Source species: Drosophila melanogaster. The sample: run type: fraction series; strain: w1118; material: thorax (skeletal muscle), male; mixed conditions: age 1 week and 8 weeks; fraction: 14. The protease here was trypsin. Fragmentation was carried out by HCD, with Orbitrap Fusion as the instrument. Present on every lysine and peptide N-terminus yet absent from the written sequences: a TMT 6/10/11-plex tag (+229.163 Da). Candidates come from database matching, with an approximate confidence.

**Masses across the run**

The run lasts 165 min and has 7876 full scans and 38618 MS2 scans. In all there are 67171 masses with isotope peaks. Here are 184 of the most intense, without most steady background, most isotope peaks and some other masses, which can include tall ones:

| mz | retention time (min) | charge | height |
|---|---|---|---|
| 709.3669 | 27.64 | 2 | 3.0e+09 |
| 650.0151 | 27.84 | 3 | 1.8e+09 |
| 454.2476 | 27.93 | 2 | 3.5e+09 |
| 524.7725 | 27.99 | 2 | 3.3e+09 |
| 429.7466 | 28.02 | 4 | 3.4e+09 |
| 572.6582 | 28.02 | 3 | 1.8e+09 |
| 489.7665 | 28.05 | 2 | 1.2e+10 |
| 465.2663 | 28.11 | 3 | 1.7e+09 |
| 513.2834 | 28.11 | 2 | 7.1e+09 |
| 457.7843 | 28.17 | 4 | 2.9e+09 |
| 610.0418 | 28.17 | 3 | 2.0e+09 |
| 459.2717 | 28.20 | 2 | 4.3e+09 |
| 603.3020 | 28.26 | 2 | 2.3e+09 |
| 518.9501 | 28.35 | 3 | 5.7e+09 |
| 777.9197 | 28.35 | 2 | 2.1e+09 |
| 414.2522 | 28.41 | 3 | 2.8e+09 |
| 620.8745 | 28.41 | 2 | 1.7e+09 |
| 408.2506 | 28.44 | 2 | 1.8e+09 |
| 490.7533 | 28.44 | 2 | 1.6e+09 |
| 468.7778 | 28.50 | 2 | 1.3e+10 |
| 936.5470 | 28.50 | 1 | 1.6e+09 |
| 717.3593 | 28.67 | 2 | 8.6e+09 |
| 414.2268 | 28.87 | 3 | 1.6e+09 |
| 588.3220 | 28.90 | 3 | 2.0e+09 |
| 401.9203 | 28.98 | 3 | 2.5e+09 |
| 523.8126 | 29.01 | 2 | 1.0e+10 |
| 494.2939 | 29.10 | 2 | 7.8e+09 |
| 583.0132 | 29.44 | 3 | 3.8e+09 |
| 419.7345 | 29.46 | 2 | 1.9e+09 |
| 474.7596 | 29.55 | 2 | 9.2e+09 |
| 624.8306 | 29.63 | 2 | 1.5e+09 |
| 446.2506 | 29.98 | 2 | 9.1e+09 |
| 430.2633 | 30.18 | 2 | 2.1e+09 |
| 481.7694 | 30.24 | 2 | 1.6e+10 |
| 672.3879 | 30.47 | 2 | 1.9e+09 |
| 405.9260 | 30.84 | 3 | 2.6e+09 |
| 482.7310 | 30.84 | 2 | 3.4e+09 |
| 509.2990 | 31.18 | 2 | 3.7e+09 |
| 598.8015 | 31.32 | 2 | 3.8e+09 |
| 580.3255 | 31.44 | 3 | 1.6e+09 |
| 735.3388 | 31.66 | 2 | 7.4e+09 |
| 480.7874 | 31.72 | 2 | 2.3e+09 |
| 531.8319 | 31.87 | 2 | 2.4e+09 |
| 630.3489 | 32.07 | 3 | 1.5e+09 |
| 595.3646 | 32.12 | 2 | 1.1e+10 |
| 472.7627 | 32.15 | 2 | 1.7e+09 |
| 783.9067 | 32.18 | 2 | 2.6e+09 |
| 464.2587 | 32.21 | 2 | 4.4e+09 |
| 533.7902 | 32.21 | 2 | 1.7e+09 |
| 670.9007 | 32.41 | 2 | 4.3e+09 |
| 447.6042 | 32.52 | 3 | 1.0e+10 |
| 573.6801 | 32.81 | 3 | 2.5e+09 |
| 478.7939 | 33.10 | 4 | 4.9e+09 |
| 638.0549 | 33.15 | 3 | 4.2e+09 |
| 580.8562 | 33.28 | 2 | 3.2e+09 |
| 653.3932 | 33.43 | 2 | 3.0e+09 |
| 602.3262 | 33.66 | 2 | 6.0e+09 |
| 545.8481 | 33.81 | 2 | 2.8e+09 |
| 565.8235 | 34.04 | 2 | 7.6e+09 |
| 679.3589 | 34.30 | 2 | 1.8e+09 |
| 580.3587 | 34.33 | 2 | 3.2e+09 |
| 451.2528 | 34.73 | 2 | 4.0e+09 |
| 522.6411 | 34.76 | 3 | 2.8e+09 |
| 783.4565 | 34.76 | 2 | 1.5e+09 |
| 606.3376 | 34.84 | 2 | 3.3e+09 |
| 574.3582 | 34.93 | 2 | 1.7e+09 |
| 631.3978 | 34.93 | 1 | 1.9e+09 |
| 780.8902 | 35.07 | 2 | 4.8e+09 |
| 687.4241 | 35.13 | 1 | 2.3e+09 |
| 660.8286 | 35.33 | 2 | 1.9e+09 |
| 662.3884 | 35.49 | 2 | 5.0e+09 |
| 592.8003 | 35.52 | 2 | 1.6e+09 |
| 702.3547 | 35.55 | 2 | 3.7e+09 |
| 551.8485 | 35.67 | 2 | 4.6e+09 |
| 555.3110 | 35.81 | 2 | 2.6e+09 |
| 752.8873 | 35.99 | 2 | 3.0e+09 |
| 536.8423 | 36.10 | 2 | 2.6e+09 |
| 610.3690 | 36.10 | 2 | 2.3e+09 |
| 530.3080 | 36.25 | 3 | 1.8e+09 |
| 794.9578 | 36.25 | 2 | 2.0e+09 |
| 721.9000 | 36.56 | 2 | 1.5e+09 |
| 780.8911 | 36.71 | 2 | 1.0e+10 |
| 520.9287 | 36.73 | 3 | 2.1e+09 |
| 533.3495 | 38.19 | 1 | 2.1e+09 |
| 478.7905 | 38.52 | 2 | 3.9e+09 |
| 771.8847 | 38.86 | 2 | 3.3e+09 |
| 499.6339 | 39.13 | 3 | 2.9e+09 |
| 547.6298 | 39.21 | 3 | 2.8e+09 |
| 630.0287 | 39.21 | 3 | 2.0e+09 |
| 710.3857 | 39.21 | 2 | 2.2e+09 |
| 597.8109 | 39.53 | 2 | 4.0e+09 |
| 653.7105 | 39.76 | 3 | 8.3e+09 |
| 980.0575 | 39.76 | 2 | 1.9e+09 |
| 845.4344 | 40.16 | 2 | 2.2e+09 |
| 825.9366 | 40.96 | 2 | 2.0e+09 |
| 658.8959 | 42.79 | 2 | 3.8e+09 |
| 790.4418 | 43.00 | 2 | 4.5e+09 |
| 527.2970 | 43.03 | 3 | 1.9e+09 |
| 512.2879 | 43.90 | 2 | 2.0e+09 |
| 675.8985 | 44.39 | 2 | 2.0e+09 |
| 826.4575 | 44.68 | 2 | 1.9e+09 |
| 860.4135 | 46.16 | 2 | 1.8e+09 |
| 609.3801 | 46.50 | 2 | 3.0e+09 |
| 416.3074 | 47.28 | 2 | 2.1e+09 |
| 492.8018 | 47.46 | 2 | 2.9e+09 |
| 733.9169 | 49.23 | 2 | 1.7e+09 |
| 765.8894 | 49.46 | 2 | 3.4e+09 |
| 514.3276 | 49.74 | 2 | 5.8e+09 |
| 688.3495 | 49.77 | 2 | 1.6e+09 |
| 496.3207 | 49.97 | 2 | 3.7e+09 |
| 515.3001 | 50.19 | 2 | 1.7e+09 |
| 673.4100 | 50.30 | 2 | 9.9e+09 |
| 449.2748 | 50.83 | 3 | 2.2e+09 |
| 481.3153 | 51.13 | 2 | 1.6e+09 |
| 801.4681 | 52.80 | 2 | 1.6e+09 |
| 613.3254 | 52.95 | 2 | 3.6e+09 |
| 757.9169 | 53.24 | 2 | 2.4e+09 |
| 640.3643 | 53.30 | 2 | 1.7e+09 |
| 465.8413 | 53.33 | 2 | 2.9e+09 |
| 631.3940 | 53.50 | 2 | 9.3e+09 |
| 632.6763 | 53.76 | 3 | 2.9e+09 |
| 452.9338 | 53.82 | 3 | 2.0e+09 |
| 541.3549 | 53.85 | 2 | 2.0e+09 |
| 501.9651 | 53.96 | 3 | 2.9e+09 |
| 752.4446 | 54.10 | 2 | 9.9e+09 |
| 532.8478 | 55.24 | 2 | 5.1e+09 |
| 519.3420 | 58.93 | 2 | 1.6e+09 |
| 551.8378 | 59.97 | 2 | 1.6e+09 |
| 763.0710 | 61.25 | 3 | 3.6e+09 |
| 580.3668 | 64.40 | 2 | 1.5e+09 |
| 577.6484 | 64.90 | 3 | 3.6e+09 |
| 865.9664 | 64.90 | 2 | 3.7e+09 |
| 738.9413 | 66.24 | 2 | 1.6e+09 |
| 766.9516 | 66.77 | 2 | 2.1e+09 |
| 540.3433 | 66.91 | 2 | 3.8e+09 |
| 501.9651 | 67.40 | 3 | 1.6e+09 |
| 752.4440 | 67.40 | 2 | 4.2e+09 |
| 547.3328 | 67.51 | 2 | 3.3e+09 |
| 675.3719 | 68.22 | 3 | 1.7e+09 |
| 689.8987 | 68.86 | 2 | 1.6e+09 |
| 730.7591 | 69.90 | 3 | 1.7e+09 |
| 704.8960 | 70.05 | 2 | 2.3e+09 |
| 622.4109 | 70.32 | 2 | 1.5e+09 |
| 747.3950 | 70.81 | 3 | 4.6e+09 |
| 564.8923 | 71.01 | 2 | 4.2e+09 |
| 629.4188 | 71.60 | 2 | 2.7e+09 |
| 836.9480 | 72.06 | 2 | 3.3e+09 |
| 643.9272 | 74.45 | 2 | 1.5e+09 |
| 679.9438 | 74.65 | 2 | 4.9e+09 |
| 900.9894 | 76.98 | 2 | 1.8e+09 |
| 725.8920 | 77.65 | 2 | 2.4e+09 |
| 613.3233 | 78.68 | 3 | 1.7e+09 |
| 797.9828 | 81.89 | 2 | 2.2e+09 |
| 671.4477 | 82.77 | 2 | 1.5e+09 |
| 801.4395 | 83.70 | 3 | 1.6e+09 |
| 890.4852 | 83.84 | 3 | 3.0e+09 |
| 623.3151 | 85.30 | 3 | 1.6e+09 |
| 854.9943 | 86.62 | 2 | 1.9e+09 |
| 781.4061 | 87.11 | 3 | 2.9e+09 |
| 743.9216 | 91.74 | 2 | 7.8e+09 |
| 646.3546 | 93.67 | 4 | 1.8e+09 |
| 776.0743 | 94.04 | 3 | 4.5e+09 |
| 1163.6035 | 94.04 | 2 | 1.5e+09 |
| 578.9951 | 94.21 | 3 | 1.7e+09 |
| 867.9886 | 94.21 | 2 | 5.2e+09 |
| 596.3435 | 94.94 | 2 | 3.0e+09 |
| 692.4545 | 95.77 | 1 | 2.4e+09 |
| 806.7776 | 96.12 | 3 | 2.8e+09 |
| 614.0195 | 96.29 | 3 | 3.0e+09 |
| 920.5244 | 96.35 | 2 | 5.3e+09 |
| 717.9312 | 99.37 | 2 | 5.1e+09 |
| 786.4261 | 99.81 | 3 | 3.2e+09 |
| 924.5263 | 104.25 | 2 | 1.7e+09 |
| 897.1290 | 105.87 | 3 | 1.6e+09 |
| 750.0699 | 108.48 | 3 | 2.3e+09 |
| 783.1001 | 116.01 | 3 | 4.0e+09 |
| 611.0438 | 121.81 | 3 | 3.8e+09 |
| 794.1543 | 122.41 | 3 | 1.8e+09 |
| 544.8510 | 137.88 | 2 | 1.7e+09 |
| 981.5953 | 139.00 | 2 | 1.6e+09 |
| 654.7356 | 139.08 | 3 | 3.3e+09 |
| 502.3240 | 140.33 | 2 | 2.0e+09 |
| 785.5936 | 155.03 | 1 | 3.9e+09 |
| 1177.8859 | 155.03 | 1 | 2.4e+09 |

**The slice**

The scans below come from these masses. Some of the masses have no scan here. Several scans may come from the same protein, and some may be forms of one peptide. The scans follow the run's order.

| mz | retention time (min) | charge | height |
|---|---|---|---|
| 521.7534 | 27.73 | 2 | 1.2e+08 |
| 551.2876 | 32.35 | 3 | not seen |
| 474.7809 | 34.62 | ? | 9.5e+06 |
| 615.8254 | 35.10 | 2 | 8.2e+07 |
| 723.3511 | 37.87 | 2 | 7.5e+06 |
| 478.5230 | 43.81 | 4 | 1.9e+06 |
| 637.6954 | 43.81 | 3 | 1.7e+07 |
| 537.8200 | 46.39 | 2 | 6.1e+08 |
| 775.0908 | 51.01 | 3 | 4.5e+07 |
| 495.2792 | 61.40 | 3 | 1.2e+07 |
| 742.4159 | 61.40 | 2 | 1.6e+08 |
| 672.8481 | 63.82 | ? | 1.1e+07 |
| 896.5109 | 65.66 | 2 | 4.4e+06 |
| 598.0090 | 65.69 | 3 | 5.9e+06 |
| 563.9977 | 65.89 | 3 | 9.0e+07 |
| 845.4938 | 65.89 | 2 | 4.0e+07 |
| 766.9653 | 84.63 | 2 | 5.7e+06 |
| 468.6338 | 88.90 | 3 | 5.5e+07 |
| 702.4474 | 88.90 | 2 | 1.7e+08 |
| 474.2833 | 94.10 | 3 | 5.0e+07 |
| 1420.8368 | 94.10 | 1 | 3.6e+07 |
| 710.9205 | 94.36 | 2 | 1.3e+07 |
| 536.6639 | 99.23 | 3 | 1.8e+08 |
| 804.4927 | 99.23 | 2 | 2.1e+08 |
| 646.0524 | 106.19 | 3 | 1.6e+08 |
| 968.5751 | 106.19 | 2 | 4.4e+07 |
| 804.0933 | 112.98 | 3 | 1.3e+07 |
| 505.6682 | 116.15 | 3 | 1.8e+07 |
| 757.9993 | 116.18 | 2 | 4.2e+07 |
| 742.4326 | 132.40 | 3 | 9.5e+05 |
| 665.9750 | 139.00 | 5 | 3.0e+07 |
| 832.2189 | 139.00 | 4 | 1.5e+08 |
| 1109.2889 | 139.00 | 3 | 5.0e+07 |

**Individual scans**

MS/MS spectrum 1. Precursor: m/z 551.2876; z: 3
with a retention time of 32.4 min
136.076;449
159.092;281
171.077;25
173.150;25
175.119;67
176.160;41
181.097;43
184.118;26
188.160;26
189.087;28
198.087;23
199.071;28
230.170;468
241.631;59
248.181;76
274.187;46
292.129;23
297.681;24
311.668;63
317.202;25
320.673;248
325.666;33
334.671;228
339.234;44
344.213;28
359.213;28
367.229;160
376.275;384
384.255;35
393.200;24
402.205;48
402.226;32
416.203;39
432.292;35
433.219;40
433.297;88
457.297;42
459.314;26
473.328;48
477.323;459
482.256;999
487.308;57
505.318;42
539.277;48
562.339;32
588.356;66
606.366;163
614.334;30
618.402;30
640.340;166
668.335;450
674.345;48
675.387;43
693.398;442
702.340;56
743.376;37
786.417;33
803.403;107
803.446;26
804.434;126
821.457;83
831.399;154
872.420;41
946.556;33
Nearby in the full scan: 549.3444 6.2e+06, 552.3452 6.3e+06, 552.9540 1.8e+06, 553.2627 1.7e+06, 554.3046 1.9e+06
Shortlist:
* HDWYQSETK (prob. 0.99)
From: RH27607p (Sgt1, Q8SY87)
Annotation: imm Y 136.076, imm W 159.092, b1^2+ 184.118, whole tag 230.170, b2^2+ 241.631, internal YQ 292.129, b3-H2O^2+ 325.666, b3^2+ 334.671, a1 339.234, b1 367.229, y1 376.275, y5-H2O^2+ 402.226, b4^2+ 416.203, y2-H2O 459.314, y2 477.323, b2 482.256, y3-H2O 588.356, y3 606.366, a3 640.340, b3 668.335, y4-H2O 675.387, y4 693.398, a4 803.403, y5-H2O 803.446, y5-NH3 804.434, y5 821.457, b4 831.399

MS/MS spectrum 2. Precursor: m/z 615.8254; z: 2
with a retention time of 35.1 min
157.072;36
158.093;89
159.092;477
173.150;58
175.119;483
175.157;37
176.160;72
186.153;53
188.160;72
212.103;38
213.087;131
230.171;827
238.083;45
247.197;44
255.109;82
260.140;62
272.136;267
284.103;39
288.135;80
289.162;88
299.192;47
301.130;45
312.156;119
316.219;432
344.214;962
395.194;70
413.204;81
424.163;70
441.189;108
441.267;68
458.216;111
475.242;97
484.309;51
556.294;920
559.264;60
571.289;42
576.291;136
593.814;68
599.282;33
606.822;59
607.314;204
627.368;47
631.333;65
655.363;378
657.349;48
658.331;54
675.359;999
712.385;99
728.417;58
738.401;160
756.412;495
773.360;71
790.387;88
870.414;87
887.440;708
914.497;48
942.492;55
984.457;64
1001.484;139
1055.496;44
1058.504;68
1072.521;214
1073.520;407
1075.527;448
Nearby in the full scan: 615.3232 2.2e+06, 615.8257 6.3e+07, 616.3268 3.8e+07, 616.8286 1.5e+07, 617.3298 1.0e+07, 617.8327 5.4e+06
Shortlist:
* NPDVTWNR (prob. 0.99)
From: GEO09626p1 (ND-MLRQ, Q8SYJ2)
Annotation: y1-NH3 158.093, imm W 159.092, y1 175.119, internal PD 213.087, whole tag 230.171, internal TW-CO 260.140, y2-NH3 272.136, internal TW 288.135, y2 289.162, internal WN 301.130, internal PDV 312.156, a1 316.219, b1 344.214, internal PDVT 413.204, b2 441.267, y3-NH3 458.216, y3 475.242, b3 556.294, y4-NH3 559.264, y4 576.291, internal PDVTW 599.282, precursor-H2O^2+ 606.822, precursor-NH3^2+ 607.314, a4 627.368, b4 655.363, y5-H2O 657.349, y5-NH3 658.331, y5 675.359, a5 728.417, b5-H2O 738.401, b5 756.412, y6-NH3 773.360, y6 790.387, y7-NH3 870.414, y7 887.440, a6 914.497, b6 942.492

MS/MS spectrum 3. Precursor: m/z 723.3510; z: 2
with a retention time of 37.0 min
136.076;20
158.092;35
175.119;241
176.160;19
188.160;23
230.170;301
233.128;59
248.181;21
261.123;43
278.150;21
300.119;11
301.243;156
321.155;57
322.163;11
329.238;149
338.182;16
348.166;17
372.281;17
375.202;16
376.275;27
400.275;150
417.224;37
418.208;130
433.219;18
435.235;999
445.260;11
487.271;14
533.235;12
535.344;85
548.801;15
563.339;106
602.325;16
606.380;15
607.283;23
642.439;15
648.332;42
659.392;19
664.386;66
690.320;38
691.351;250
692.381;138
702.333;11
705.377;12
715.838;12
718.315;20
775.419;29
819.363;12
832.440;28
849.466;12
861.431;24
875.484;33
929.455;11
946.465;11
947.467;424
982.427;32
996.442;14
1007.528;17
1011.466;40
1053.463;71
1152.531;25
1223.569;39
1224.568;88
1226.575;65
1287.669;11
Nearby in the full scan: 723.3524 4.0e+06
Shortlist:
* VAYEM[Oxidation]GDPYR (prob. 0.99)
From: alanine transaminase (Alat, Q9VYD9)
Annotation: imm Y 136.076, y1-NH3 158.092, y1 175.119, whole tag 230.170, internal PY-CO 233.128, internal PY 261.123, a1 301.243, y2-NH3 321.155, b1 329.238, y2 338.182, a2 372.281, b2 400.275, y3-H2O 417.224, y3-NH3 418.208, y3 435.235, y4-NH3 533.235, a3 535.344, b3 563.339, y5 607.283, a4 664.386, y6-CH4SO 690.320, precursor-CH4SO^2+ 691.351, b4 692.381, b5-CH4SO 775.419, y7-CH4SO 819.363, b6-CH4SO 832.440, b7-CH4SO 947.467, y8-CH4SO 982.427, b7 1011.466, y9-CH4SO 1053.463

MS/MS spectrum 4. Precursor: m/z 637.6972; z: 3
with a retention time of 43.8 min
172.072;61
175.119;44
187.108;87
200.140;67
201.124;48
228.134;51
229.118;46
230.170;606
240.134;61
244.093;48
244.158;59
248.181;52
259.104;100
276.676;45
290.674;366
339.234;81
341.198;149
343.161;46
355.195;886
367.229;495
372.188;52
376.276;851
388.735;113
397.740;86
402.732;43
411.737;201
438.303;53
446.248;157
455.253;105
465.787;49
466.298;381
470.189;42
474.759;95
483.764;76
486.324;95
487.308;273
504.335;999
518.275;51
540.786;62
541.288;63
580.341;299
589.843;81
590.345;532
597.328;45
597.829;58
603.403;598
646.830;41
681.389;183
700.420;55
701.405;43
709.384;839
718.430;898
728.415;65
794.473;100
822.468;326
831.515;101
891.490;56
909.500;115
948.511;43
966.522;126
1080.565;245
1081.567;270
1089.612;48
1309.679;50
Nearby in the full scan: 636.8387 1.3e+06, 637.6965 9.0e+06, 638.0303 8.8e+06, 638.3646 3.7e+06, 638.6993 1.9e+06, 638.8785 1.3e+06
Shortlist:
* HVNELSGNIDVQK (prob. 0.99)
From: TBC1 domain family member 15 (Tbc1d15-17, Q9VPL5)
Annotation: internal GN 172.072, internal NI-CO 200.140, internal LS 201.124, internal NI 228.134, internal ID 229.118, whole tag 230.170, internal NE 244.093, y2-NH3^2+ 244.158, internal SGN 259.104, b3^2+ 290.674, a1 339.234, internal VNE 343.161, b4^2+ 355.195, b1 367.229, internal LSGN 372.188, y1 376.276, b5-H2O^2+ 402.732, b5^2+ 411.737, a2 438.303, b6-H2O^2+ 446.248, b6^2+ 455.253, b2 466.298, b7-H2O^2+ 474.759, b7^2+ 483.764, y2-H2O 486.324, y2-NH3 487.308, y2 504.335, b8^2+ 540.786, b8^2+ M+1 541.288, b3 580.341, b9^2+ 597.328, b9^2+ M+1 597.829, y3 603.403, a4 681.389, y4-H2O 700.420, y4-NH3 701.405, b4 709.384, y4 718.430, a5 794.473, b5 822.468, y5 831.515, b6-H2O 891.490, b6 909.500, b7-H2O 948.511, b7 966.522, b8 1080.565, b8 M+1 1081.567, y8 1089.612

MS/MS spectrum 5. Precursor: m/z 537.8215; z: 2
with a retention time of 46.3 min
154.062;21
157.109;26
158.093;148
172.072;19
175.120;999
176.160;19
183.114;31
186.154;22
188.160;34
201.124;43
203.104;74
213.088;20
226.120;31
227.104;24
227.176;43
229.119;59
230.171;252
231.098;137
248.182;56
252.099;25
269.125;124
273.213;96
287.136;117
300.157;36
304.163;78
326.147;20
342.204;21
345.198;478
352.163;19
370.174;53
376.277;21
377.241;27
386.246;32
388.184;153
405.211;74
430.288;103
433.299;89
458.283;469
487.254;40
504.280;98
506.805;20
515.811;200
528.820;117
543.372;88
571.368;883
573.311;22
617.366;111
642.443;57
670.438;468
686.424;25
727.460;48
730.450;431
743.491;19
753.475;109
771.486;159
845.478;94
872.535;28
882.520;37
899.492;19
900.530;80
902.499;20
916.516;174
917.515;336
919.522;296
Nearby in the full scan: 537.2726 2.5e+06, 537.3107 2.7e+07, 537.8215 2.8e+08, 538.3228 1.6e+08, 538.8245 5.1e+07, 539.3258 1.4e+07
Shortlist:
* DLLVTER (prob. 0.80)
* DIIVTER (prob. 0.15)
From: Proteasome subunit beta (Prosbeta2, O17312)
Annotation, taking the likeliest candidate: y1-H2O 157.109, y1-NH3 158.093, y1 175.120, internal VT-H2O 183.114, internal VT 201.124, internal TE-CO 203.104, internal TE-H2O 213.088, internal LL 227.176, whole tag 230.171, internal TE 231.098, y2-NH3 287.136, y2 304.163, b1 345.198, y3-NH3 388.184, y3 405.211, a2 430.288, b2 458.283, y4-NH3 487.254, y4 504.280, precursor-H2O^2+ 528.820, a3 543.372, b3 571.368, y5 617.366, a4 642.443, b4 670.438, y6 730.450, a5 743.491, b5-H2O 753.475, b5 771.486, a6 872.535, b6-H2O 882.520, b6 900.530

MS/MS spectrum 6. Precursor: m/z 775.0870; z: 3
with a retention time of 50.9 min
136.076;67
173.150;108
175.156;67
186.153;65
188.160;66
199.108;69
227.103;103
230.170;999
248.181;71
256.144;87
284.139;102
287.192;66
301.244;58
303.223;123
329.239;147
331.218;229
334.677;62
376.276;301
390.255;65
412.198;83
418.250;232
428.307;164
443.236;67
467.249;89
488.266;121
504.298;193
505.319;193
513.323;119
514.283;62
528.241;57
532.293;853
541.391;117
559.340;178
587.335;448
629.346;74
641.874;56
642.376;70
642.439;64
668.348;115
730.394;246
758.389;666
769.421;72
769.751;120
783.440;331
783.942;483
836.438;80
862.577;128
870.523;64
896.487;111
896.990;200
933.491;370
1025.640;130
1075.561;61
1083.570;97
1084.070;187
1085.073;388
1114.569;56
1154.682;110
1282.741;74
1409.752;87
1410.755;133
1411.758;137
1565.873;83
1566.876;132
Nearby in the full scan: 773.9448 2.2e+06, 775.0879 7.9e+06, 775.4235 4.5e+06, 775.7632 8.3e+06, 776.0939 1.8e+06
Shortlist:
* TSNPEPWQEYKEK (prob. 0.99)
From: GEO09626p1 (ND-MLRQ, Q8SYJ2)
Annotation: imm Y 136.076, whole tag 230.170, a1 303.223, b1 331.218, y1 376.276, a2 390.255, internal PWQ 412.198, b2 418.250, a3 504.298, y2 505.319, y4^2+ 513.323, b3-H2O 514.283, b3 532.293, b4 629.346, y6^2+ 641.874, y6^2+ M+1 642.376, a5 730.394, b5 758.389, precursor-NH3^3+ 769.421, precursor-NH3^3+ M+1 769.751, y8^2+ 783.440, y8^2+ M+1 783.942, y3 862.577, y10^2+ 896.487, y10^2+ M+1 896.990, y4 1025.640, y5 1154.682, y6 1282.741, y8 1565.873, y8 M+1 1566.876

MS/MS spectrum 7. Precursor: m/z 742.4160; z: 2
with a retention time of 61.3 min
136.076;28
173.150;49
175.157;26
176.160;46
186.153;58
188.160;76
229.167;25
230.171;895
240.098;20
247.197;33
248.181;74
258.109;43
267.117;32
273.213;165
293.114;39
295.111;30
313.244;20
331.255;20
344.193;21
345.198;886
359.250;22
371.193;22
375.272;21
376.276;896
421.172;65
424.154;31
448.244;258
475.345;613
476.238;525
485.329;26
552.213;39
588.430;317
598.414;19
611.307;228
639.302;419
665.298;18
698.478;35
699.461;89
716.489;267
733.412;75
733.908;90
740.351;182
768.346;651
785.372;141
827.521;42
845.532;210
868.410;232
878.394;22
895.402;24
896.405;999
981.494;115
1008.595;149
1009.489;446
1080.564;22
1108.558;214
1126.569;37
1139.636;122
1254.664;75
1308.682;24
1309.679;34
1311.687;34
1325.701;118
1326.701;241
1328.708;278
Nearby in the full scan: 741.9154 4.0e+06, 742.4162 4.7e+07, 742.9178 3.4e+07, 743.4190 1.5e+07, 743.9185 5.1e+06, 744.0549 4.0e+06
Shortlist:
* DMYEQIVK (prob. 0.99)
From: Acetyl-CoA carboxylase, isoform A (Acc, A1Z784)
Annotation: imm Y 136.076, whole tag 230.171, internal EQ-H2O 240.098, internal EQ 258.109, internal MY-CO 267.117, internal YE 293.114, internal MY 295.111, b1 345.198, y1-NH3 359.250, internal EQI 371.193, y1 376.276, internal YEQ 421.172, internal MYE 424.154, a2 448.244, y2 475.345, b2 476.238, internal MYEQ 552.213, y3 588.430, a3 611.307, b3 639.302, y4-H2O 698.478, y4-NH3 699.461, y4 716.489, precursor-H2O^2+ 733.412, precursor-NH3^2+ 733.908, a4 740.351, b4 768.346, y5-H2O 827.521, y5 845.532, a5 868.410, b5-H2O 878.394, b5 896.405, a6 981.494, y6 1008.595, b6 1009.489, a7 1080.564, b7 1108.558, y7 1139.636

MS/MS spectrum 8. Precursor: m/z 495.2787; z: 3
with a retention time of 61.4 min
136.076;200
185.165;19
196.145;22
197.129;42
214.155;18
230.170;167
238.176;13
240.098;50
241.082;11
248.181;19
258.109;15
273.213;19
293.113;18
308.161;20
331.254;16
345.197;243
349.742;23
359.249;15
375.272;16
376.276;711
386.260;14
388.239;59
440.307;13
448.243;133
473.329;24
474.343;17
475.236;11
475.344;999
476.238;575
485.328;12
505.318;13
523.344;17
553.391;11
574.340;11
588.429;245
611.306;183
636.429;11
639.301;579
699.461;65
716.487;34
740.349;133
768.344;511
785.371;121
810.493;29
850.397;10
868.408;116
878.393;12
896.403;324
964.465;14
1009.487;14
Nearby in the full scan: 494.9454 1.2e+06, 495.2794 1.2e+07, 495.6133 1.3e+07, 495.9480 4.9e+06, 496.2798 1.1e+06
Same neutral mass as scan 7, in a different charge state and at about the same time. Shared peaks include that scan's b3, b4, b5, b6, y1, y2, y3 and y4.
Shortlist:
* DMYEQIVK (prob. 0.99)
From: Acetyl-CoA carboxylase, isoform A (Acc, A1Z784)
Annotation: imm Y 136.076, whole tag 230.170, y2^2+ 238.176, internal EQ-H2O 240.098, internal EQ 258.109, internal YE 293.113, b1 345.197, y1-NH3 359.249, y1 376.276, a2 448.243, y2 475.344, b2 476.238, y3 588.429, a3 611.306, b3 639.301, y4-NH3 699.461, y4 716.487, a4 740.349, b4 768.344, a5 868.408, b5-H2O 878.393, b5 896.403, b6 1009.487

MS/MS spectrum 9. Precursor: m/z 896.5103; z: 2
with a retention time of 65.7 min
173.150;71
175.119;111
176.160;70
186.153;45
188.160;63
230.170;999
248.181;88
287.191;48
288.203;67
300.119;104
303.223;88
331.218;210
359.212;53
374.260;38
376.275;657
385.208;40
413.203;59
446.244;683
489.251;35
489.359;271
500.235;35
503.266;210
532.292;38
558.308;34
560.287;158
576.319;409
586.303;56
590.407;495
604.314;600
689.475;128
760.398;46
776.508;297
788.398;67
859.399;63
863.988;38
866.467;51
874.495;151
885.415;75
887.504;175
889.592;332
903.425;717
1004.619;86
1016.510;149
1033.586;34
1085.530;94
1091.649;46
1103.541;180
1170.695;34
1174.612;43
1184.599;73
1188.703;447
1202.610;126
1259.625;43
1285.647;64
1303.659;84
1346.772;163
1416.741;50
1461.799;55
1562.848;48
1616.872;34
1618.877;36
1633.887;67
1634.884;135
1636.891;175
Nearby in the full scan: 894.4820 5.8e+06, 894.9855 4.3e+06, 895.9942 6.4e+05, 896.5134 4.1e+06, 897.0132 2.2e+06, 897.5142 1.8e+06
Shortlist:
* TDGTPSDISVTLK (prob. 0.99)
From: Alpha-galactosidase (CG5731, Q8MYY3)
Annotation: whole tag 230.170, internal PSD 300.119, a1 303.223, b1 331.218, y1 376.275, internal PSDI 413.203, b2 446.244, y2 489.359, internal PSDIS 500.235, b3 503.266, a4 576.319, b4-H2O 586.303, y3 590.407, b4 604.314, y4 689.475, a6 760.398, y5 776.508, b6 788.398, b7-H2O 885.415, precursor-H2O^2+ 887.504, y6 889.592, b7 903.425, y7 1004.619, b8 1016.510, b9-H2O 1085.530, y8 1091.649, b9 1103.541, y9-H2O 1170.695, a10 1174.612, b10-H2O 1184.599, y9 1188.703, b10 1202.610, b11-H2O 1285.647, b11 1303.659, y11 1346.772, b12 1416.741, y12 1461.799

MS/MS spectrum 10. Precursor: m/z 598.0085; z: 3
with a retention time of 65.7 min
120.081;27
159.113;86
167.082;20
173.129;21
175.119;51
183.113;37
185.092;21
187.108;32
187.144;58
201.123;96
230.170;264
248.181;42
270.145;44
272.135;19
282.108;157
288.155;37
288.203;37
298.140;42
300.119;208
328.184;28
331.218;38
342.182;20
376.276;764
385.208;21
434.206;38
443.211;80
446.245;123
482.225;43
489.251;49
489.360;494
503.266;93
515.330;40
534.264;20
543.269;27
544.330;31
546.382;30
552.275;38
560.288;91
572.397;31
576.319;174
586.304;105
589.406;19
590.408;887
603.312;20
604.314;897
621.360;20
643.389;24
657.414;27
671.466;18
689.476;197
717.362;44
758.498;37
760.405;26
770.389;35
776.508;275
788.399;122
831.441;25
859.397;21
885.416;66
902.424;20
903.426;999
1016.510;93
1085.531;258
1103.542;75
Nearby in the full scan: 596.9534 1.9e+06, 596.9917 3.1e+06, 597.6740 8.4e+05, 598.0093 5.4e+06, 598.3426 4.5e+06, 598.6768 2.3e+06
The same neutral mass as scan 9, at another charge and at about the same time. The peaks in common include that scan's b7, b8, b9, y1, y2, y3, y4 and y5.
Shortlist:
* TDGTPSDISVTLK (prob. 0.99)
From: Alpha-galactosidase (CG5731, Q8MYY3)
Annotation: internal SV-CO 159.113, internal PS-H2O 167.082, internal IS-CO 173.129, internal IS-H2O 183.113, internal PS 185.092, internal SV 187.108, internal IS 201.123, whole tag 230.170, internal SVT-H2O 270.145, internal PSD-H2O 282.108, internal SVT 288.155, internal PSD 300.119, b1 331.218, y1 376.276, b2 446.245, y2 489.360, b3 503.266, y3-H2O 572.397, a4 576.319, b4-H2O 586.304, y3 590.408, b4 604.314, y4-H2O 671.466, y4 689.476, y5-H2O 758.498, a6 760.405, b6-H2O 770.389, y5 776.508, b6 788.399, b7-H2O 885.416, b7 903.426, b8 1016.510, b9-H2O 1085.531, b9 1103.542

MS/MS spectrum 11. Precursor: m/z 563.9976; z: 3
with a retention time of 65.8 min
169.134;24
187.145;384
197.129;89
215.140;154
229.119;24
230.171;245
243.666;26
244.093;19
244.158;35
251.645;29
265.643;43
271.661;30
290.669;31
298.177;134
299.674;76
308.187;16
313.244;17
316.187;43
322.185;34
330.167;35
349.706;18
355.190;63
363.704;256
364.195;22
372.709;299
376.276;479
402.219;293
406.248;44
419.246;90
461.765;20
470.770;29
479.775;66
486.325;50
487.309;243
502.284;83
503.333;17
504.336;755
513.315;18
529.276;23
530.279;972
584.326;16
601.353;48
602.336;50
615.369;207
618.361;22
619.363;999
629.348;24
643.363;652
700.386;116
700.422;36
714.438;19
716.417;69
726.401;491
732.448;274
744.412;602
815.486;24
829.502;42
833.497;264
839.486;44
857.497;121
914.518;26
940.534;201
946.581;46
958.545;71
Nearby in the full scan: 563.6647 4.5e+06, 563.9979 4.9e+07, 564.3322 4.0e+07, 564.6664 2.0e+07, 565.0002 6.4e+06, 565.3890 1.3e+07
Shortlist:
* GDQITITIDQK (prob. 0.99)
From: SD19372p (CG17224, Q8MRW0)
Annotation: internal IT-CO 187.145, internal IT-H2O 197.129, internal IT 215.140, internal ID 229.119, whole tag 230.171, internal DQ 244.093, y2-NH3^2+ 244.158, internal TIT-H2O 298.177, internal TIT 316.187, internal TID 330.167, y1 376.276, b2 402.219, y2-H2O 486.325, y2-NH3 487.309, a3 502.284, y2 504.336, b3 530.279, y3-H2O 601.353, y3-NH3 602.336, a4 615.369, y3 619.363, b4 643.363, y4-H2O 714.438, a5 716.417, b5-H2O 726.401, y4 732.448, b5 744.412, y5-H2O 815.486, a6 829.502, y5 833.497, b6-H2O 839.486, b6 857.497, b7-H2O 940.534, y6 946.581, b7 958.545

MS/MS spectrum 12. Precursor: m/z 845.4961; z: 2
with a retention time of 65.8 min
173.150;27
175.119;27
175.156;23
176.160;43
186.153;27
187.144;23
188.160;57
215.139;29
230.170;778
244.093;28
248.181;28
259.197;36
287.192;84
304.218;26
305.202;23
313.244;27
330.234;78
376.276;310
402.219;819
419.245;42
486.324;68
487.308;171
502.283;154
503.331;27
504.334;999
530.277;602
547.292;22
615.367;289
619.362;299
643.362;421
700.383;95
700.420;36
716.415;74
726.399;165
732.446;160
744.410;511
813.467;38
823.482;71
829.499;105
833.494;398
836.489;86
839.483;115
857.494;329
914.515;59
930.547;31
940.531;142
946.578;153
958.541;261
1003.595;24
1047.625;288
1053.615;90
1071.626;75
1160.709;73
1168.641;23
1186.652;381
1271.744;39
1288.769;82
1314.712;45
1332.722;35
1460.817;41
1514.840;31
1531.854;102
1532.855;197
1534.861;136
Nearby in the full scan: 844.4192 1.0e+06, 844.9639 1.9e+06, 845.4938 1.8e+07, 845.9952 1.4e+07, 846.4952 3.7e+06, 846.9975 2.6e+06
The same neutral mass as scan 11, at another charge and at about the same time. Recurring here: scan 11's b6, b7, y1, y2, y3, y4, y5 and y6.
Shortlist:
* GDQITITIDQK (prob. 0.99)
From: SD19372p (CG17224, Q8MRW0)
Annotation: internal IT-CO 187.144, internal IT 215.139, whole tag 230.170, internal DQ 244.093, a1 259.197, b1 287.192, y1 376.276, b2 402.219, y2-H2O 486.324, y2-NH3 487.308, a3 502.283, y2 504.334, b3 530.277, a4 615.367, y3 619.362, b4 643.362, a5 716.415, b5-H2O 726.399, y4 732.446, b5 744.410, a6 829.499, y5 833.494, precursor-H2O^2+ 836.489, b6-H2O 839.483, b6 857.494, a7 930.547, b7-H2O 940.531, y6 946.578, b7 958.541, y7 1047.625, b8-H2O 1053.615, b8 1071.626, y8 1160.709, b9-H2O 1168.641, b9 1186.652, y9-NH3 1271.744, y9 1288.769, b10 1314.712

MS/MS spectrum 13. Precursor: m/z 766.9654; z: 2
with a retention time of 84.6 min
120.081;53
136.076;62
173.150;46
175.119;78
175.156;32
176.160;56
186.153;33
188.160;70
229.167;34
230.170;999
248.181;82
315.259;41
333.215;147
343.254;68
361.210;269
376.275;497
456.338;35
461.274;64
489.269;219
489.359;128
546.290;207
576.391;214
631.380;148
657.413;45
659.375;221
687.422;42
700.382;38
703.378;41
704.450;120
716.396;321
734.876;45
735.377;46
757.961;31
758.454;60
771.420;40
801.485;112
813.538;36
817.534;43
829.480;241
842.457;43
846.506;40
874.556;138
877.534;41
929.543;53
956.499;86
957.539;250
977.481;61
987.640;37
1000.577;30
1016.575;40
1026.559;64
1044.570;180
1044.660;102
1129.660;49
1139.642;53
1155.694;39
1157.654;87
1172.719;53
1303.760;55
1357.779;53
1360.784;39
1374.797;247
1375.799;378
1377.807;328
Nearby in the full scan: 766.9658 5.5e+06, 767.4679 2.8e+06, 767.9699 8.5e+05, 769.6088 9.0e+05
Shortlist:
* MQGLGLQSLK (prob. 0.99)
From: GEO09626p1 (ND-MLRQ, Q8SYJ2)
Annotation: whole tag 230.170, a1 333.215, b1 361.210, y1 376.275, a2 461.274, b2 489.269, y2 489.359, b3 546.290, y3 576.391, a4 631.380, b4 659.375, y4-NH3 687.422, y4 704.450, b5 716.396, precursor-H2O^2+ 757.961, precursor-NH3^2+ 758.454, a6 801.485, y5 817.534, b6 829.480, y6 874.556, a7 929.543, b7 957.539, y7 987.640, a8 1016.575, b8-H2O 1026.559, b8 1044.570, y8 1044.660, a9 1129.660, b9-H2O 1139.642, y9-NH3 1155.694, b9 1157.654, y9 1172.719

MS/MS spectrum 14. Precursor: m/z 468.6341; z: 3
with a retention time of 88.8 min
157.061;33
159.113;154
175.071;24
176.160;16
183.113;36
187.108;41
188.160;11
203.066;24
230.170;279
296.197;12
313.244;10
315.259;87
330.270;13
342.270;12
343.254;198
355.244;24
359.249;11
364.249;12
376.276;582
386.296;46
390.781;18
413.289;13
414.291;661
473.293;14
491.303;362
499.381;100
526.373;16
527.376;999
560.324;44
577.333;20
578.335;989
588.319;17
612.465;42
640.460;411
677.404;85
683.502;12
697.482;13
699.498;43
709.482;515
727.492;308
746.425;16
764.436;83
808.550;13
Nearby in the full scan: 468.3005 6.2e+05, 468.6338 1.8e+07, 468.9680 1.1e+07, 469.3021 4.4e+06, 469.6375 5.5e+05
Shortlist:
* IALLSVSDK (prob. 0.99)
From: Bifunctional purine biosynthesis protein ATIC (BEST:GH11240, Q9VC18)
Annotation: internal SV-CO 159.113, internal SD-CO 175.071, internal SV 187.108, internal SD 203.066, whole tag 230.170, a1 315.259, b1 343.254, y1-NH3 359.249, y1 376.276, a2 386.296, b2 414.291, y2-H2O 473.293, y2 491.303, a3 499.381, b3 527.376, y3-H2O 560.324, y3 578.335, a4 612.465, b4 640.460, y4 677.404, a5 699.498, b5-H2O 709.482, b5 727.492, y5-H2O 746.425, y5 764.436, b6-H2O 808.550

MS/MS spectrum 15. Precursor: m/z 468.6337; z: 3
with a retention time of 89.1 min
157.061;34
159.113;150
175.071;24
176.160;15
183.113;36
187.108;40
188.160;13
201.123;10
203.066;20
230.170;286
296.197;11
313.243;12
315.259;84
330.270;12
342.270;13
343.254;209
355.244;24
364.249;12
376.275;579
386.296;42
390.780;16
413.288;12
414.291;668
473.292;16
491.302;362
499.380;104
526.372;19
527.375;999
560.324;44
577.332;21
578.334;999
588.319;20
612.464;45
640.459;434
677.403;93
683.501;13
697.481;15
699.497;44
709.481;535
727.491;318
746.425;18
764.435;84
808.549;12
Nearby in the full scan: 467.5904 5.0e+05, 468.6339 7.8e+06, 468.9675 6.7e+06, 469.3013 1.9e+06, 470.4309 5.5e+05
Same precursor as scan 14 and at about the same time. Shared peaks include that scan's b3, b4, b5, y1, y2, y3, y4 and y5.
Shortlist:
* IALLSVSDK (prob. 0.99)
From: Bifunctional purine biosynthesis protein ATIC (BEST:GH11240, Q9VC18)
Annotation: internal SV-CO 159.113, internal SD-CO 175.071, internal LS-H2O 183.113, internal SV 187.108, internal LS 201.123, internal SD 203.066, whole tag 230.170, a1 315.259, b1 343.254, y1 376.275, a2 386.296, b2 414.291, y2-H2O 473.292, y2 491.302, a3 499.380, b3 527.375, y3-H2O 560.324, y3 578.334, a4 612.464, b4 640.459, y4 677.403, a5 699.497, b5-H2O 709.481, b5 727.491, y5-H2O 746.425, y5 764.435, b6-H2O 808.549

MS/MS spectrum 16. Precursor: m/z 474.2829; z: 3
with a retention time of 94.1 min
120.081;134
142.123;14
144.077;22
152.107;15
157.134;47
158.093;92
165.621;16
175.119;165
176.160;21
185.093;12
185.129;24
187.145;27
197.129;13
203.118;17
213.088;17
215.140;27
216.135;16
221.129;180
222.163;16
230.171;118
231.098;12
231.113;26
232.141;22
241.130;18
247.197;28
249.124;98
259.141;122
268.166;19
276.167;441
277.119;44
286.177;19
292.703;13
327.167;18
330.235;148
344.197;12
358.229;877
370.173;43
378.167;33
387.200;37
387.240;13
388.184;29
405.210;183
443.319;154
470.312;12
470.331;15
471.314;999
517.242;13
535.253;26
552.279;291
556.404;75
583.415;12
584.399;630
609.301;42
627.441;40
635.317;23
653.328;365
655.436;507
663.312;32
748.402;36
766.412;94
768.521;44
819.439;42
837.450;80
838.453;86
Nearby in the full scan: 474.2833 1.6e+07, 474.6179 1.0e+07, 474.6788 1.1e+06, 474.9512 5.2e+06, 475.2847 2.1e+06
Shortlist:
* QLLALTFETR (prob. 0.99)
From: alanine transaminase (Alat, Q9VYD9)
Annotation: imm F 120.081, internal LA-CO 157.134, y1-NH3 158.093, y1 175.119, internal LA 185.129, internal LT-CO 187.145, internal LT-H2O 197.129, internal ET-H2O 213.088, internal LT 215.140, internal TF-CO 221.129, whole tag 230.171, internal ET 231.098, internal TF-H2O 231.113, internal TF 249.124, y2-NH3 259.141, internal ALT-H2O 268.166, y2 276.167, internal FE 277.119, internal ALT 286.177, y5^2+ 327.167, a1 330.235, b1 358.229, internal TFE 378.167, y3-H2O 387.200, y3-NH3 388.184, y3 405.210, a2 443.319, b2 471.314, y4-NH3 535.253, y4 552.279, a3 556.404, b3 584.399, a4 627.441, y5-H2O 635.317, y5 653.328, b4 655.436, y6-H2O 748.402, y6 766.412, b5 768.521, y7-H2O 819.439, y7 837.450, y7 M+1 838.453

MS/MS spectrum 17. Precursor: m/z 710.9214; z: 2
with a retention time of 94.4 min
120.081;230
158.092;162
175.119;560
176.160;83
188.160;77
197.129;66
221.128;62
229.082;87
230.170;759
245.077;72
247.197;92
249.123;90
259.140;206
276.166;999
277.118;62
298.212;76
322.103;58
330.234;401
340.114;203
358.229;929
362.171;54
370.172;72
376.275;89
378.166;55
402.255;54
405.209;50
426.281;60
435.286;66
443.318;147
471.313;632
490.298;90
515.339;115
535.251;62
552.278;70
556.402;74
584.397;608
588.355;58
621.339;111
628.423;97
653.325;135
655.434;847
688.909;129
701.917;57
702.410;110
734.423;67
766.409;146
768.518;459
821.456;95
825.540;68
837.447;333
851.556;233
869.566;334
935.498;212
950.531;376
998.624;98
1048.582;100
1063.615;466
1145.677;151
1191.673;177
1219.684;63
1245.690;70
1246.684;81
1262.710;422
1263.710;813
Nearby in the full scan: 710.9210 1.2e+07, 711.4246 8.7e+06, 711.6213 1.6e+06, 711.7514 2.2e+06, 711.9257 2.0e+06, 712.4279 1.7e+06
The same neutral mass as scan 16, at another charge and at about the same time. Recurring here: that scan's b5, y1, y2, y3, y4, y5, y6 and y7.
Shortlist:
* QLLALTFETR (prob. 0.99)
From: alanine transaminase (Alat, Q9VYD9)
Annotation: imm F 120.081, y1-NH3 158.092, y1 175.119, internal TF-CO 221.128, whole tag 230.170, internal TF 249.123, y2-NH3 259.140, y2 276.166, internal FE 277.118, internal LLA 298.212, a1 330.234, b1 358.229, internal TFE 378.166, y3 405.209, a2 443.318, b2 471.313, y4-NH3 535.251, y4 552.278, a3 556.402, b3 584.397, y5 653.325, b4 655.434, precursor-H2O^2+ 701.917, precursor-NH3^2+ 702.410, y6 766.409, b5 768.518, y7 837.447, b6-H2O 851.556, b6 869.566, y8 950.531, b7-H2O 998.624, y9 1063.615, b8 1145.677

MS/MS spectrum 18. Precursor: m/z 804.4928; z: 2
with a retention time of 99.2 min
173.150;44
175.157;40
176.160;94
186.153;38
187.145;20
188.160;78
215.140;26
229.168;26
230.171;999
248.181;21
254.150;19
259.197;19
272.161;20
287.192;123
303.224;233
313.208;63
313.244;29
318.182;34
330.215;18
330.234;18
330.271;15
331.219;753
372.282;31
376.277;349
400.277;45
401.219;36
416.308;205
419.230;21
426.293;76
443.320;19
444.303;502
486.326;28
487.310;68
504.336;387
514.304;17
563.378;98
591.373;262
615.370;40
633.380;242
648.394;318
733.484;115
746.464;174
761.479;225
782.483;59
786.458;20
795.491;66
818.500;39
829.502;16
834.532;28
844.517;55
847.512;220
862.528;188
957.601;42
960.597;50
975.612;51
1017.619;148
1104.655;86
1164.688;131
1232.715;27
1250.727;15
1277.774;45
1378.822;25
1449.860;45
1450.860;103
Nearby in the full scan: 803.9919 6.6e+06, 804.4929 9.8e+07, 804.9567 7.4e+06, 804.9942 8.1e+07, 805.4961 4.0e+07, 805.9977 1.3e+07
Shortlist:
* TIFGLTLEQK (prob. 0.99)
From: Bifunctional purine biosynthesis protein ATIC (BEST:GH11240, Q9VC18)
Annotation: internal LT-CO 187.145, internal LT 215.140, whole tag 230.171, internal GLT-H2O 254.150, internal GLT 272.161, a1 303.224, internal IFG 318.182, b1 331.219, y1 376.277, a2 416.308, internal FGLT 419.230, b2-H2O 426.293, b2 444.303, y2-H2O 486.326, y2-NH3 487.310, y2 504.336, a3 563.378, b3 591.373, y3-H2O 615.370, y3 633.380, b4 648.394, a5 733.484, y4 746.464, b5 761.479, precursor-H2O^2+ 795.491, y5-H2O 829.502, a6 834.532, b6-H2O 844.517, y5 847.512, b6 862.528, b7-H2O 957.601, y6 960.597, b7 975.612, y7 1017.619, b8 1104.655, y8 1164.688, b9 1232.715, y9 1277.774

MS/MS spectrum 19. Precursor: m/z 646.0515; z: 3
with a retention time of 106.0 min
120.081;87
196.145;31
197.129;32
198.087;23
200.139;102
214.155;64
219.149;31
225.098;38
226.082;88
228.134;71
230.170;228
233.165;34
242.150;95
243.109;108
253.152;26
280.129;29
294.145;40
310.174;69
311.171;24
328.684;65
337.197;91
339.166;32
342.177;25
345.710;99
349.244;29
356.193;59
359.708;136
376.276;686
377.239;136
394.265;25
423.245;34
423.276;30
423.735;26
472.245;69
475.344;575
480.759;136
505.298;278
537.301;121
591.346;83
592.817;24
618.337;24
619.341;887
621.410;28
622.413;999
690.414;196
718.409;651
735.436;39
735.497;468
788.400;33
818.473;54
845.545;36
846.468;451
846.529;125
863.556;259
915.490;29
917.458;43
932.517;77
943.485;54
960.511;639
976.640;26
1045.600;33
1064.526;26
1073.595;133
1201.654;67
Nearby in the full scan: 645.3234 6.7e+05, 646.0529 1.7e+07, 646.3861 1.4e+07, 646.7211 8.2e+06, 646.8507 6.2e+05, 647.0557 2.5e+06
Shortlist:
* FQNVQNIQIFVK (prob. 0.99)
From: Thioredoxin-like protein TXL (Txl, Q7KMR7)
Annotation: imm F 120.081, internal VQ-CO 200.139, internal IQ-CO 214.155, internal VQ 228.134, whole tag 230.170, internal IQ 242.150, internal QN 243.109, internal QNV 342.177, a1 349.244, internal QNI 356.193, y1 376.276, b1 377.239, y2 475.344, b2 505.298, a3 591.346, b3 619.341, y3 622.413, a4 690.414, b4 718.409, y4 735.497, a5 818.473, b5 846.468, y5-NH3 846.529, y5 863.556, a6 932.517, b6-NH3 943.485, b6 960.511, y6 976.640, a7 1045.600, b7 1073.595, b8 1201.654

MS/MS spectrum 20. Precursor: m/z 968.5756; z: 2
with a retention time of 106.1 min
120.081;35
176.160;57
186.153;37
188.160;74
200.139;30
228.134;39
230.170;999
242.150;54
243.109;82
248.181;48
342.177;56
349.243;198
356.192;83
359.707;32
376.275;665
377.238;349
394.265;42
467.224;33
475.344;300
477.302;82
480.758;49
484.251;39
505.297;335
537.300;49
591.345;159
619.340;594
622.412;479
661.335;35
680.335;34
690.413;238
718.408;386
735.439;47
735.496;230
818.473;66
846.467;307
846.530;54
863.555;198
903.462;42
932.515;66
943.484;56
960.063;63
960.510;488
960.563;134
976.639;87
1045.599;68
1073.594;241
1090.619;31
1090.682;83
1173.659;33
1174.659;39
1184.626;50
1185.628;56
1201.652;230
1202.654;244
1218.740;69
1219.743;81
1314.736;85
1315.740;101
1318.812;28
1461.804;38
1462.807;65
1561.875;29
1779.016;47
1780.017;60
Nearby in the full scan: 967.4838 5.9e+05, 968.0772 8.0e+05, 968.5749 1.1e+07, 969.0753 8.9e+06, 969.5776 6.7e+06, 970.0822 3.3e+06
Same neutral mass as scan 19, in a different charge state and at about the same time. Shared peaks include that scan's b7, b8, y1, y2, y3, y4, y5 and y6.
Shortlist:
* FQNVQNIQIFVK (prob. 0.99)
From: Thioredoxin-like protein TXL (Txl, Q7KMR7)
Annotation: imm F 120.081, internal VQ-CO 200.139, internal VQ 228.134, whole tag 230.170, internal IQ 242.150, internal QN 243.109, internal QNV 342.177, a1 349.243, internal QNI 356.192, y1 376.275, b1 377.238, y2 475.344, a2 477.302, internal QNIQ 484.251, b2 505.297, a3 591.345, b3 619.340, y3 622.412, a4 690.413, b4 718.408, y4 735.496, a5 818.473, b5 846.467, y5-NH3 846.530, y5 863.555, a6 932.515, b6-NH3 943.484, precursor-NH3^2+ 960.063, b6 960.510, precursor-NH3^2+ M+1 960.563, y6 976.639, a7 1045.599, b7 1073.594, y7 1090.682, a8 1173.659, a8 M+1 1174.659, b8-NH3 1184.626, b8-NH3 M+1 1185.628, b8 1201.652, b8 M+1 1202.654, y8 1218.740, y8 M+1 1219.743, b9 1314.736, b9 M+1 1315.740, b10 1461.804, b10 M+1 1462.807

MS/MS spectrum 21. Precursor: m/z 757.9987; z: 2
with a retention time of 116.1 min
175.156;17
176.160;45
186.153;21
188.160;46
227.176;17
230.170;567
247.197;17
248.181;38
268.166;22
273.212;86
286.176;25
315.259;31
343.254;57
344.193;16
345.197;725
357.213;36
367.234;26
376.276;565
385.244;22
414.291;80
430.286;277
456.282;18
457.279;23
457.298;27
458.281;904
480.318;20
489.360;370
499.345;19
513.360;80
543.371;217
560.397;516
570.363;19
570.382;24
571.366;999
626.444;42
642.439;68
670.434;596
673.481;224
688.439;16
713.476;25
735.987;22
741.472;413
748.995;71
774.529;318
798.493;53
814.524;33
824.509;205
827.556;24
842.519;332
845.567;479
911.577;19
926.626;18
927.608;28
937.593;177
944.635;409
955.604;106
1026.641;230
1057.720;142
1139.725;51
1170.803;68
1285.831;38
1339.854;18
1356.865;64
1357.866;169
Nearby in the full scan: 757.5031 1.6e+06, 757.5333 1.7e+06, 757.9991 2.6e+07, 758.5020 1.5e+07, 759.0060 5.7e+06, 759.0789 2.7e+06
Shortlist:
* DLIVATIALK (prob. 0.99)
From: Bifunctional purine biosynthesis protein ATIC (BEST:GH11240, Q9VC18)
Annotation: internal LI 227.176, whole tag 230.170, internal ATI-H2O 268.166, internal ATI 286.176, b1 345.197, internal ATIA 357.213, y1 376.276, internal IVAT 385.244, a2 430.286, b2 458.281, y2 489.360, a3 543.371, y3 560.397, b3 571.366, a4 642.439, b4 670.434, y4 673.481, a5 713.476, b5 741.472, precursor-H2O^2+ 748.995, y5 774.529, a6 814.524, b6-H2O 824.509, y6-H2O 827.556, b6 842.519, y6 845.567, y7-H2O 926.626, y7-NH3 927.608, b7-H2O 937.593, y7 944.635, b7 955.604, b8 1026.641, y8 1057.720, b9 1139.725, y9 1170.803

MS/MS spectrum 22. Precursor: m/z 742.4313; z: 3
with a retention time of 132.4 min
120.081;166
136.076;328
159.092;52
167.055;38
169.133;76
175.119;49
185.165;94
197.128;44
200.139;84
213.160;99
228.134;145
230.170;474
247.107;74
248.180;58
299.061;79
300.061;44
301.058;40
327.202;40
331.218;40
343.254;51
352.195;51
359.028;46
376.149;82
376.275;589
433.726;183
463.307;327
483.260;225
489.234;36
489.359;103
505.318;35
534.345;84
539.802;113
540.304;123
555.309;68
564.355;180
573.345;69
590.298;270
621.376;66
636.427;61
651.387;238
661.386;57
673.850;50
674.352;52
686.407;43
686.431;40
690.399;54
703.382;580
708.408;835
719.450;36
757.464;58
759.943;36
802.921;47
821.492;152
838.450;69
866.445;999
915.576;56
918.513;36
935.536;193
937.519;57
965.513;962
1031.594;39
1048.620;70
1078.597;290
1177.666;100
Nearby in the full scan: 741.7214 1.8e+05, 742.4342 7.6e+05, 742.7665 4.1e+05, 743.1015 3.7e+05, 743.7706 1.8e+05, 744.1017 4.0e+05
Shortlist:
* TGSDLYVIVLNLGSTSK (prob. 0.99)
From: Maltase A1 (Mal-A1, P07190)
Annotation: imm Y 136.076, internal VI-CO 185.165, internal LN-CO 200.139, internal VI 213.160, internal LN 228.134, whole tag 230.170, internal VLN 327.202, b1 331.218, y1 376.275, y2 463.307, y3 564.355, b4 590.298, y4 651.387, y5-H2O 690.399, b5 703.382, y5 708.408, y6 821.492, a6 838.450, b6 866.445, y7-NH3 918.513, y7 935.536, a7 937.519, b7 965.513, y8-NH3 1031.594, y8 1048.620, b8 1078.597, b9 1177.666

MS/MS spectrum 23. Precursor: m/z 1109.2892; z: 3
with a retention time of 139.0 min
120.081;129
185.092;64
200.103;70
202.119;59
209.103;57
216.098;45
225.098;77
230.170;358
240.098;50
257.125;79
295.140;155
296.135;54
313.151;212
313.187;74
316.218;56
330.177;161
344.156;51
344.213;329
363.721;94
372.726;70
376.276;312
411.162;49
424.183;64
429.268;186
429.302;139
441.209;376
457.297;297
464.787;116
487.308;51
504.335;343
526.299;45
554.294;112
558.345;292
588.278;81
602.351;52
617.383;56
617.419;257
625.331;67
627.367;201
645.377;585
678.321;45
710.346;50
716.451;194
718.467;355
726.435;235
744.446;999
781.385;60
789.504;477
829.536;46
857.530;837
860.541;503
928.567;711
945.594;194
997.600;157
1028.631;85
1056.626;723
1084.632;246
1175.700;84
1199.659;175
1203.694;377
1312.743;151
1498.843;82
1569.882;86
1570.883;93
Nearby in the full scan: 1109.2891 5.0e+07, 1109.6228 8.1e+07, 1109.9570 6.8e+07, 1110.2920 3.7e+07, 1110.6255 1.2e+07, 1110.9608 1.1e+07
Shortlist:
* NITSVLAQFPSQQIASVIDSHAATLQK (prob. 0.99)
From: Acetyl-CoA carboxylase, isoform A (Acc, A1Z784)
Annotation: imm F 120.081, internal PS 185.092, internal AQ 200.103, internal HA 209.103, internal SQ 216.098, internal SH 225.098, whole tag 230.170, internal QQ 257.125, internal PSQ-H2O 295.140, internal SHA 296.135, internal PSQ 313.151, internal LAQ 313.187, a1 316.218, internal SQQ 344.156, b1 344.213, y1 376.276, internal DSHA 411.162, a2 429.302, internal PSQQ 441.209, b2 457.297, y2-NH3 487.308, y2 504.335, internal PSQQI 554.294, b3 558.345, a4 617.383, y3 617.419, internal PSQQIA 625.331, b4-H2O 627.367, b4 645.377, a5 716.451, y4 718.467, b5-H2O 726.435, b5 744.446, y5 789.504, a6 829.536, b6 857.530, y6 860.541, b7 928.567, y7 997.600, a8 1028.631, b8 1056.626, y8 1084.632, a9 1175.700, y9 1199.659, b9 1203.694, y10 1312.743, y12 1498.843, y13 1569.882, y13 M+1 1570.883

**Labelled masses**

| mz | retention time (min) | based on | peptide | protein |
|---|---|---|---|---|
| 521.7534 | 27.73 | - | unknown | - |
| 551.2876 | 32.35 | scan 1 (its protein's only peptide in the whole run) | HDWYQSETK | Sgt1 (rests on one peptide) |
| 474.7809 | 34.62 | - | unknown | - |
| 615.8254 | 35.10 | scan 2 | NPDVTWNR | ND-MLRQ |
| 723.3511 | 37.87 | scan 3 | VAYEM[Oxidation]GDPYR | Alat |
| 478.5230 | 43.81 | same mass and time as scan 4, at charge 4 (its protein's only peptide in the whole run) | HVNELSGNIDVQK | Tbc1d15-17 (rests on one peptide) |
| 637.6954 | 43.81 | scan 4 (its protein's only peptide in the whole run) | HVNELSGNIDVQK | Tbc1d15-17 (rests on one peptide) |
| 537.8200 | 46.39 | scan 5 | DLLVTER (I or L uncertain) | Prosbeta2 |
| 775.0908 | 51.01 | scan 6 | TSNPEPWQEYKEK | ND-MLRQ |
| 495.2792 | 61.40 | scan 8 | DMYEQIVK | Acc |
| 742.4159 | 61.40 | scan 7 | DMYEQIVK | Acc |
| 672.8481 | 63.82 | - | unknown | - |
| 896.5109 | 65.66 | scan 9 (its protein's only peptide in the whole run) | TDGTPSDISVTLK | Alpha-galactosidase (Q8MYY3) (rests on one peptide) |
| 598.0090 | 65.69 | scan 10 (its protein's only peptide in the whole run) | TDGTPSDISVTLK | Alpha-galactosidase (Q8MYY3) (rests on one peptide) |
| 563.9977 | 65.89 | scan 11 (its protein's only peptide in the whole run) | GDQITITIDQK | SD19372p (Q8MRW0) (rests on one peptide) |
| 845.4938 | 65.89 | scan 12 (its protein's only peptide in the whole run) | GDQITITIDQK | SD19372p (Q8MRW0) (rests on one peptide) |
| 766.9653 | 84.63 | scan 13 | MQGLGLQSLK | ND-MLRQ |
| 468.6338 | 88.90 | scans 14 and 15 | IALLSVSDK | Bifunctional purine biosynthesis protein ATIC (Q9VC18) |
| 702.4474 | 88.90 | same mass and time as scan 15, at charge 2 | IALLSVSDK | Bifunctional purine biosynthesis protein ATIC (Q9VC18) |
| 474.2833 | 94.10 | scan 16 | QLLALTFETR | Alat |
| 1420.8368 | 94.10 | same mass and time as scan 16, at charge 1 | QLLALTFETR | Alat |
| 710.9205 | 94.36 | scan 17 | QLLALTFETR | Alat |
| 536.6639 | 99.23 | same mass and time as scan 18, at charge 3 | TIFGLTLEQK | Bifunctional purine biosynthesis protein ATIC (Q9VC18) |
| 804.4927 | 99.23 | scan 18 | TIFGLTLEQK | Bifunctional purine biosynthesis protein ATIC (Q9VC18) |
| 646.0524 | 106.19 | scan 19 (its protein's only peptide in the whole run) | FQNVQNIQIFVK | Txl (rests on one peptide) |
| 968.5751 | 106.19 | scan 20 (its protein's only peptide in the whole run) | FQNVQNIQIFVK | Txl (rests on one peptide) |
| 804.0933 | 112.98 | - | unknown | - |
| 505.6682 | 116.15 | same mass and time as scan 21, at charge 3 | DLIVATIALK | Bifunctional purine biosynthesis protein ATIC (Q9VC18) |
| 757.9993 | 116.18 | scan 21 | DLIVATIALK | Bifunctional purine biosynthesis protein ATIC (Q9VC18) |
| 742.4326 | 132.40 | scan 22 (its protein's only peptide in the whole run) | TGSDLYVIVLNLGSTSK | Mal-A1 (rests on one peptide) |
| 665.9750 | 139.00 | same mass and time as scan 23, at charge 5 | NITSVLAQFPSQQIASVIDSHAATLQK | Acc |
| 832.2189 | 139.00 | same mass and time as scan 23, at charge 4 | NITSVLAQFPSQQIASVIDSHAATLQK | Acc |
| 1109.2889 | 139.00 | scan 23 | NITSVLAQFPSQQIASVIDSHAATLQK | Acc |

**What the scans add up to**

- Scans 2, 6 and 13: 3 peptides of GEO09626p1 (ND-MLRQ, Q8SYJ2). These scans cover residues 1-10 and 40-60 of its 83 residues.
- Scans 3, 16 and 17: 2 peptides of alanine transaminase (Alat, Q9VYD9). These scans cover residues 164-173 and 372-381 of its 575 residues.
- Scans 7, 8 and 23: 2 peptides of Acetyl-CoA carboxylase, isoform A (Acc, A1Z784). These scans cover residues 1064-1090 and 2186-2193 of its 2482 residues.
- Scans 14, 15, 18 and 21: 3 peptides of Bifunctional purine biosynthesis protein ATIC (BEST:GH11240, Q9VC18). These scans cover residues 6-14, 378-387 and 415-424 of its 590 residues.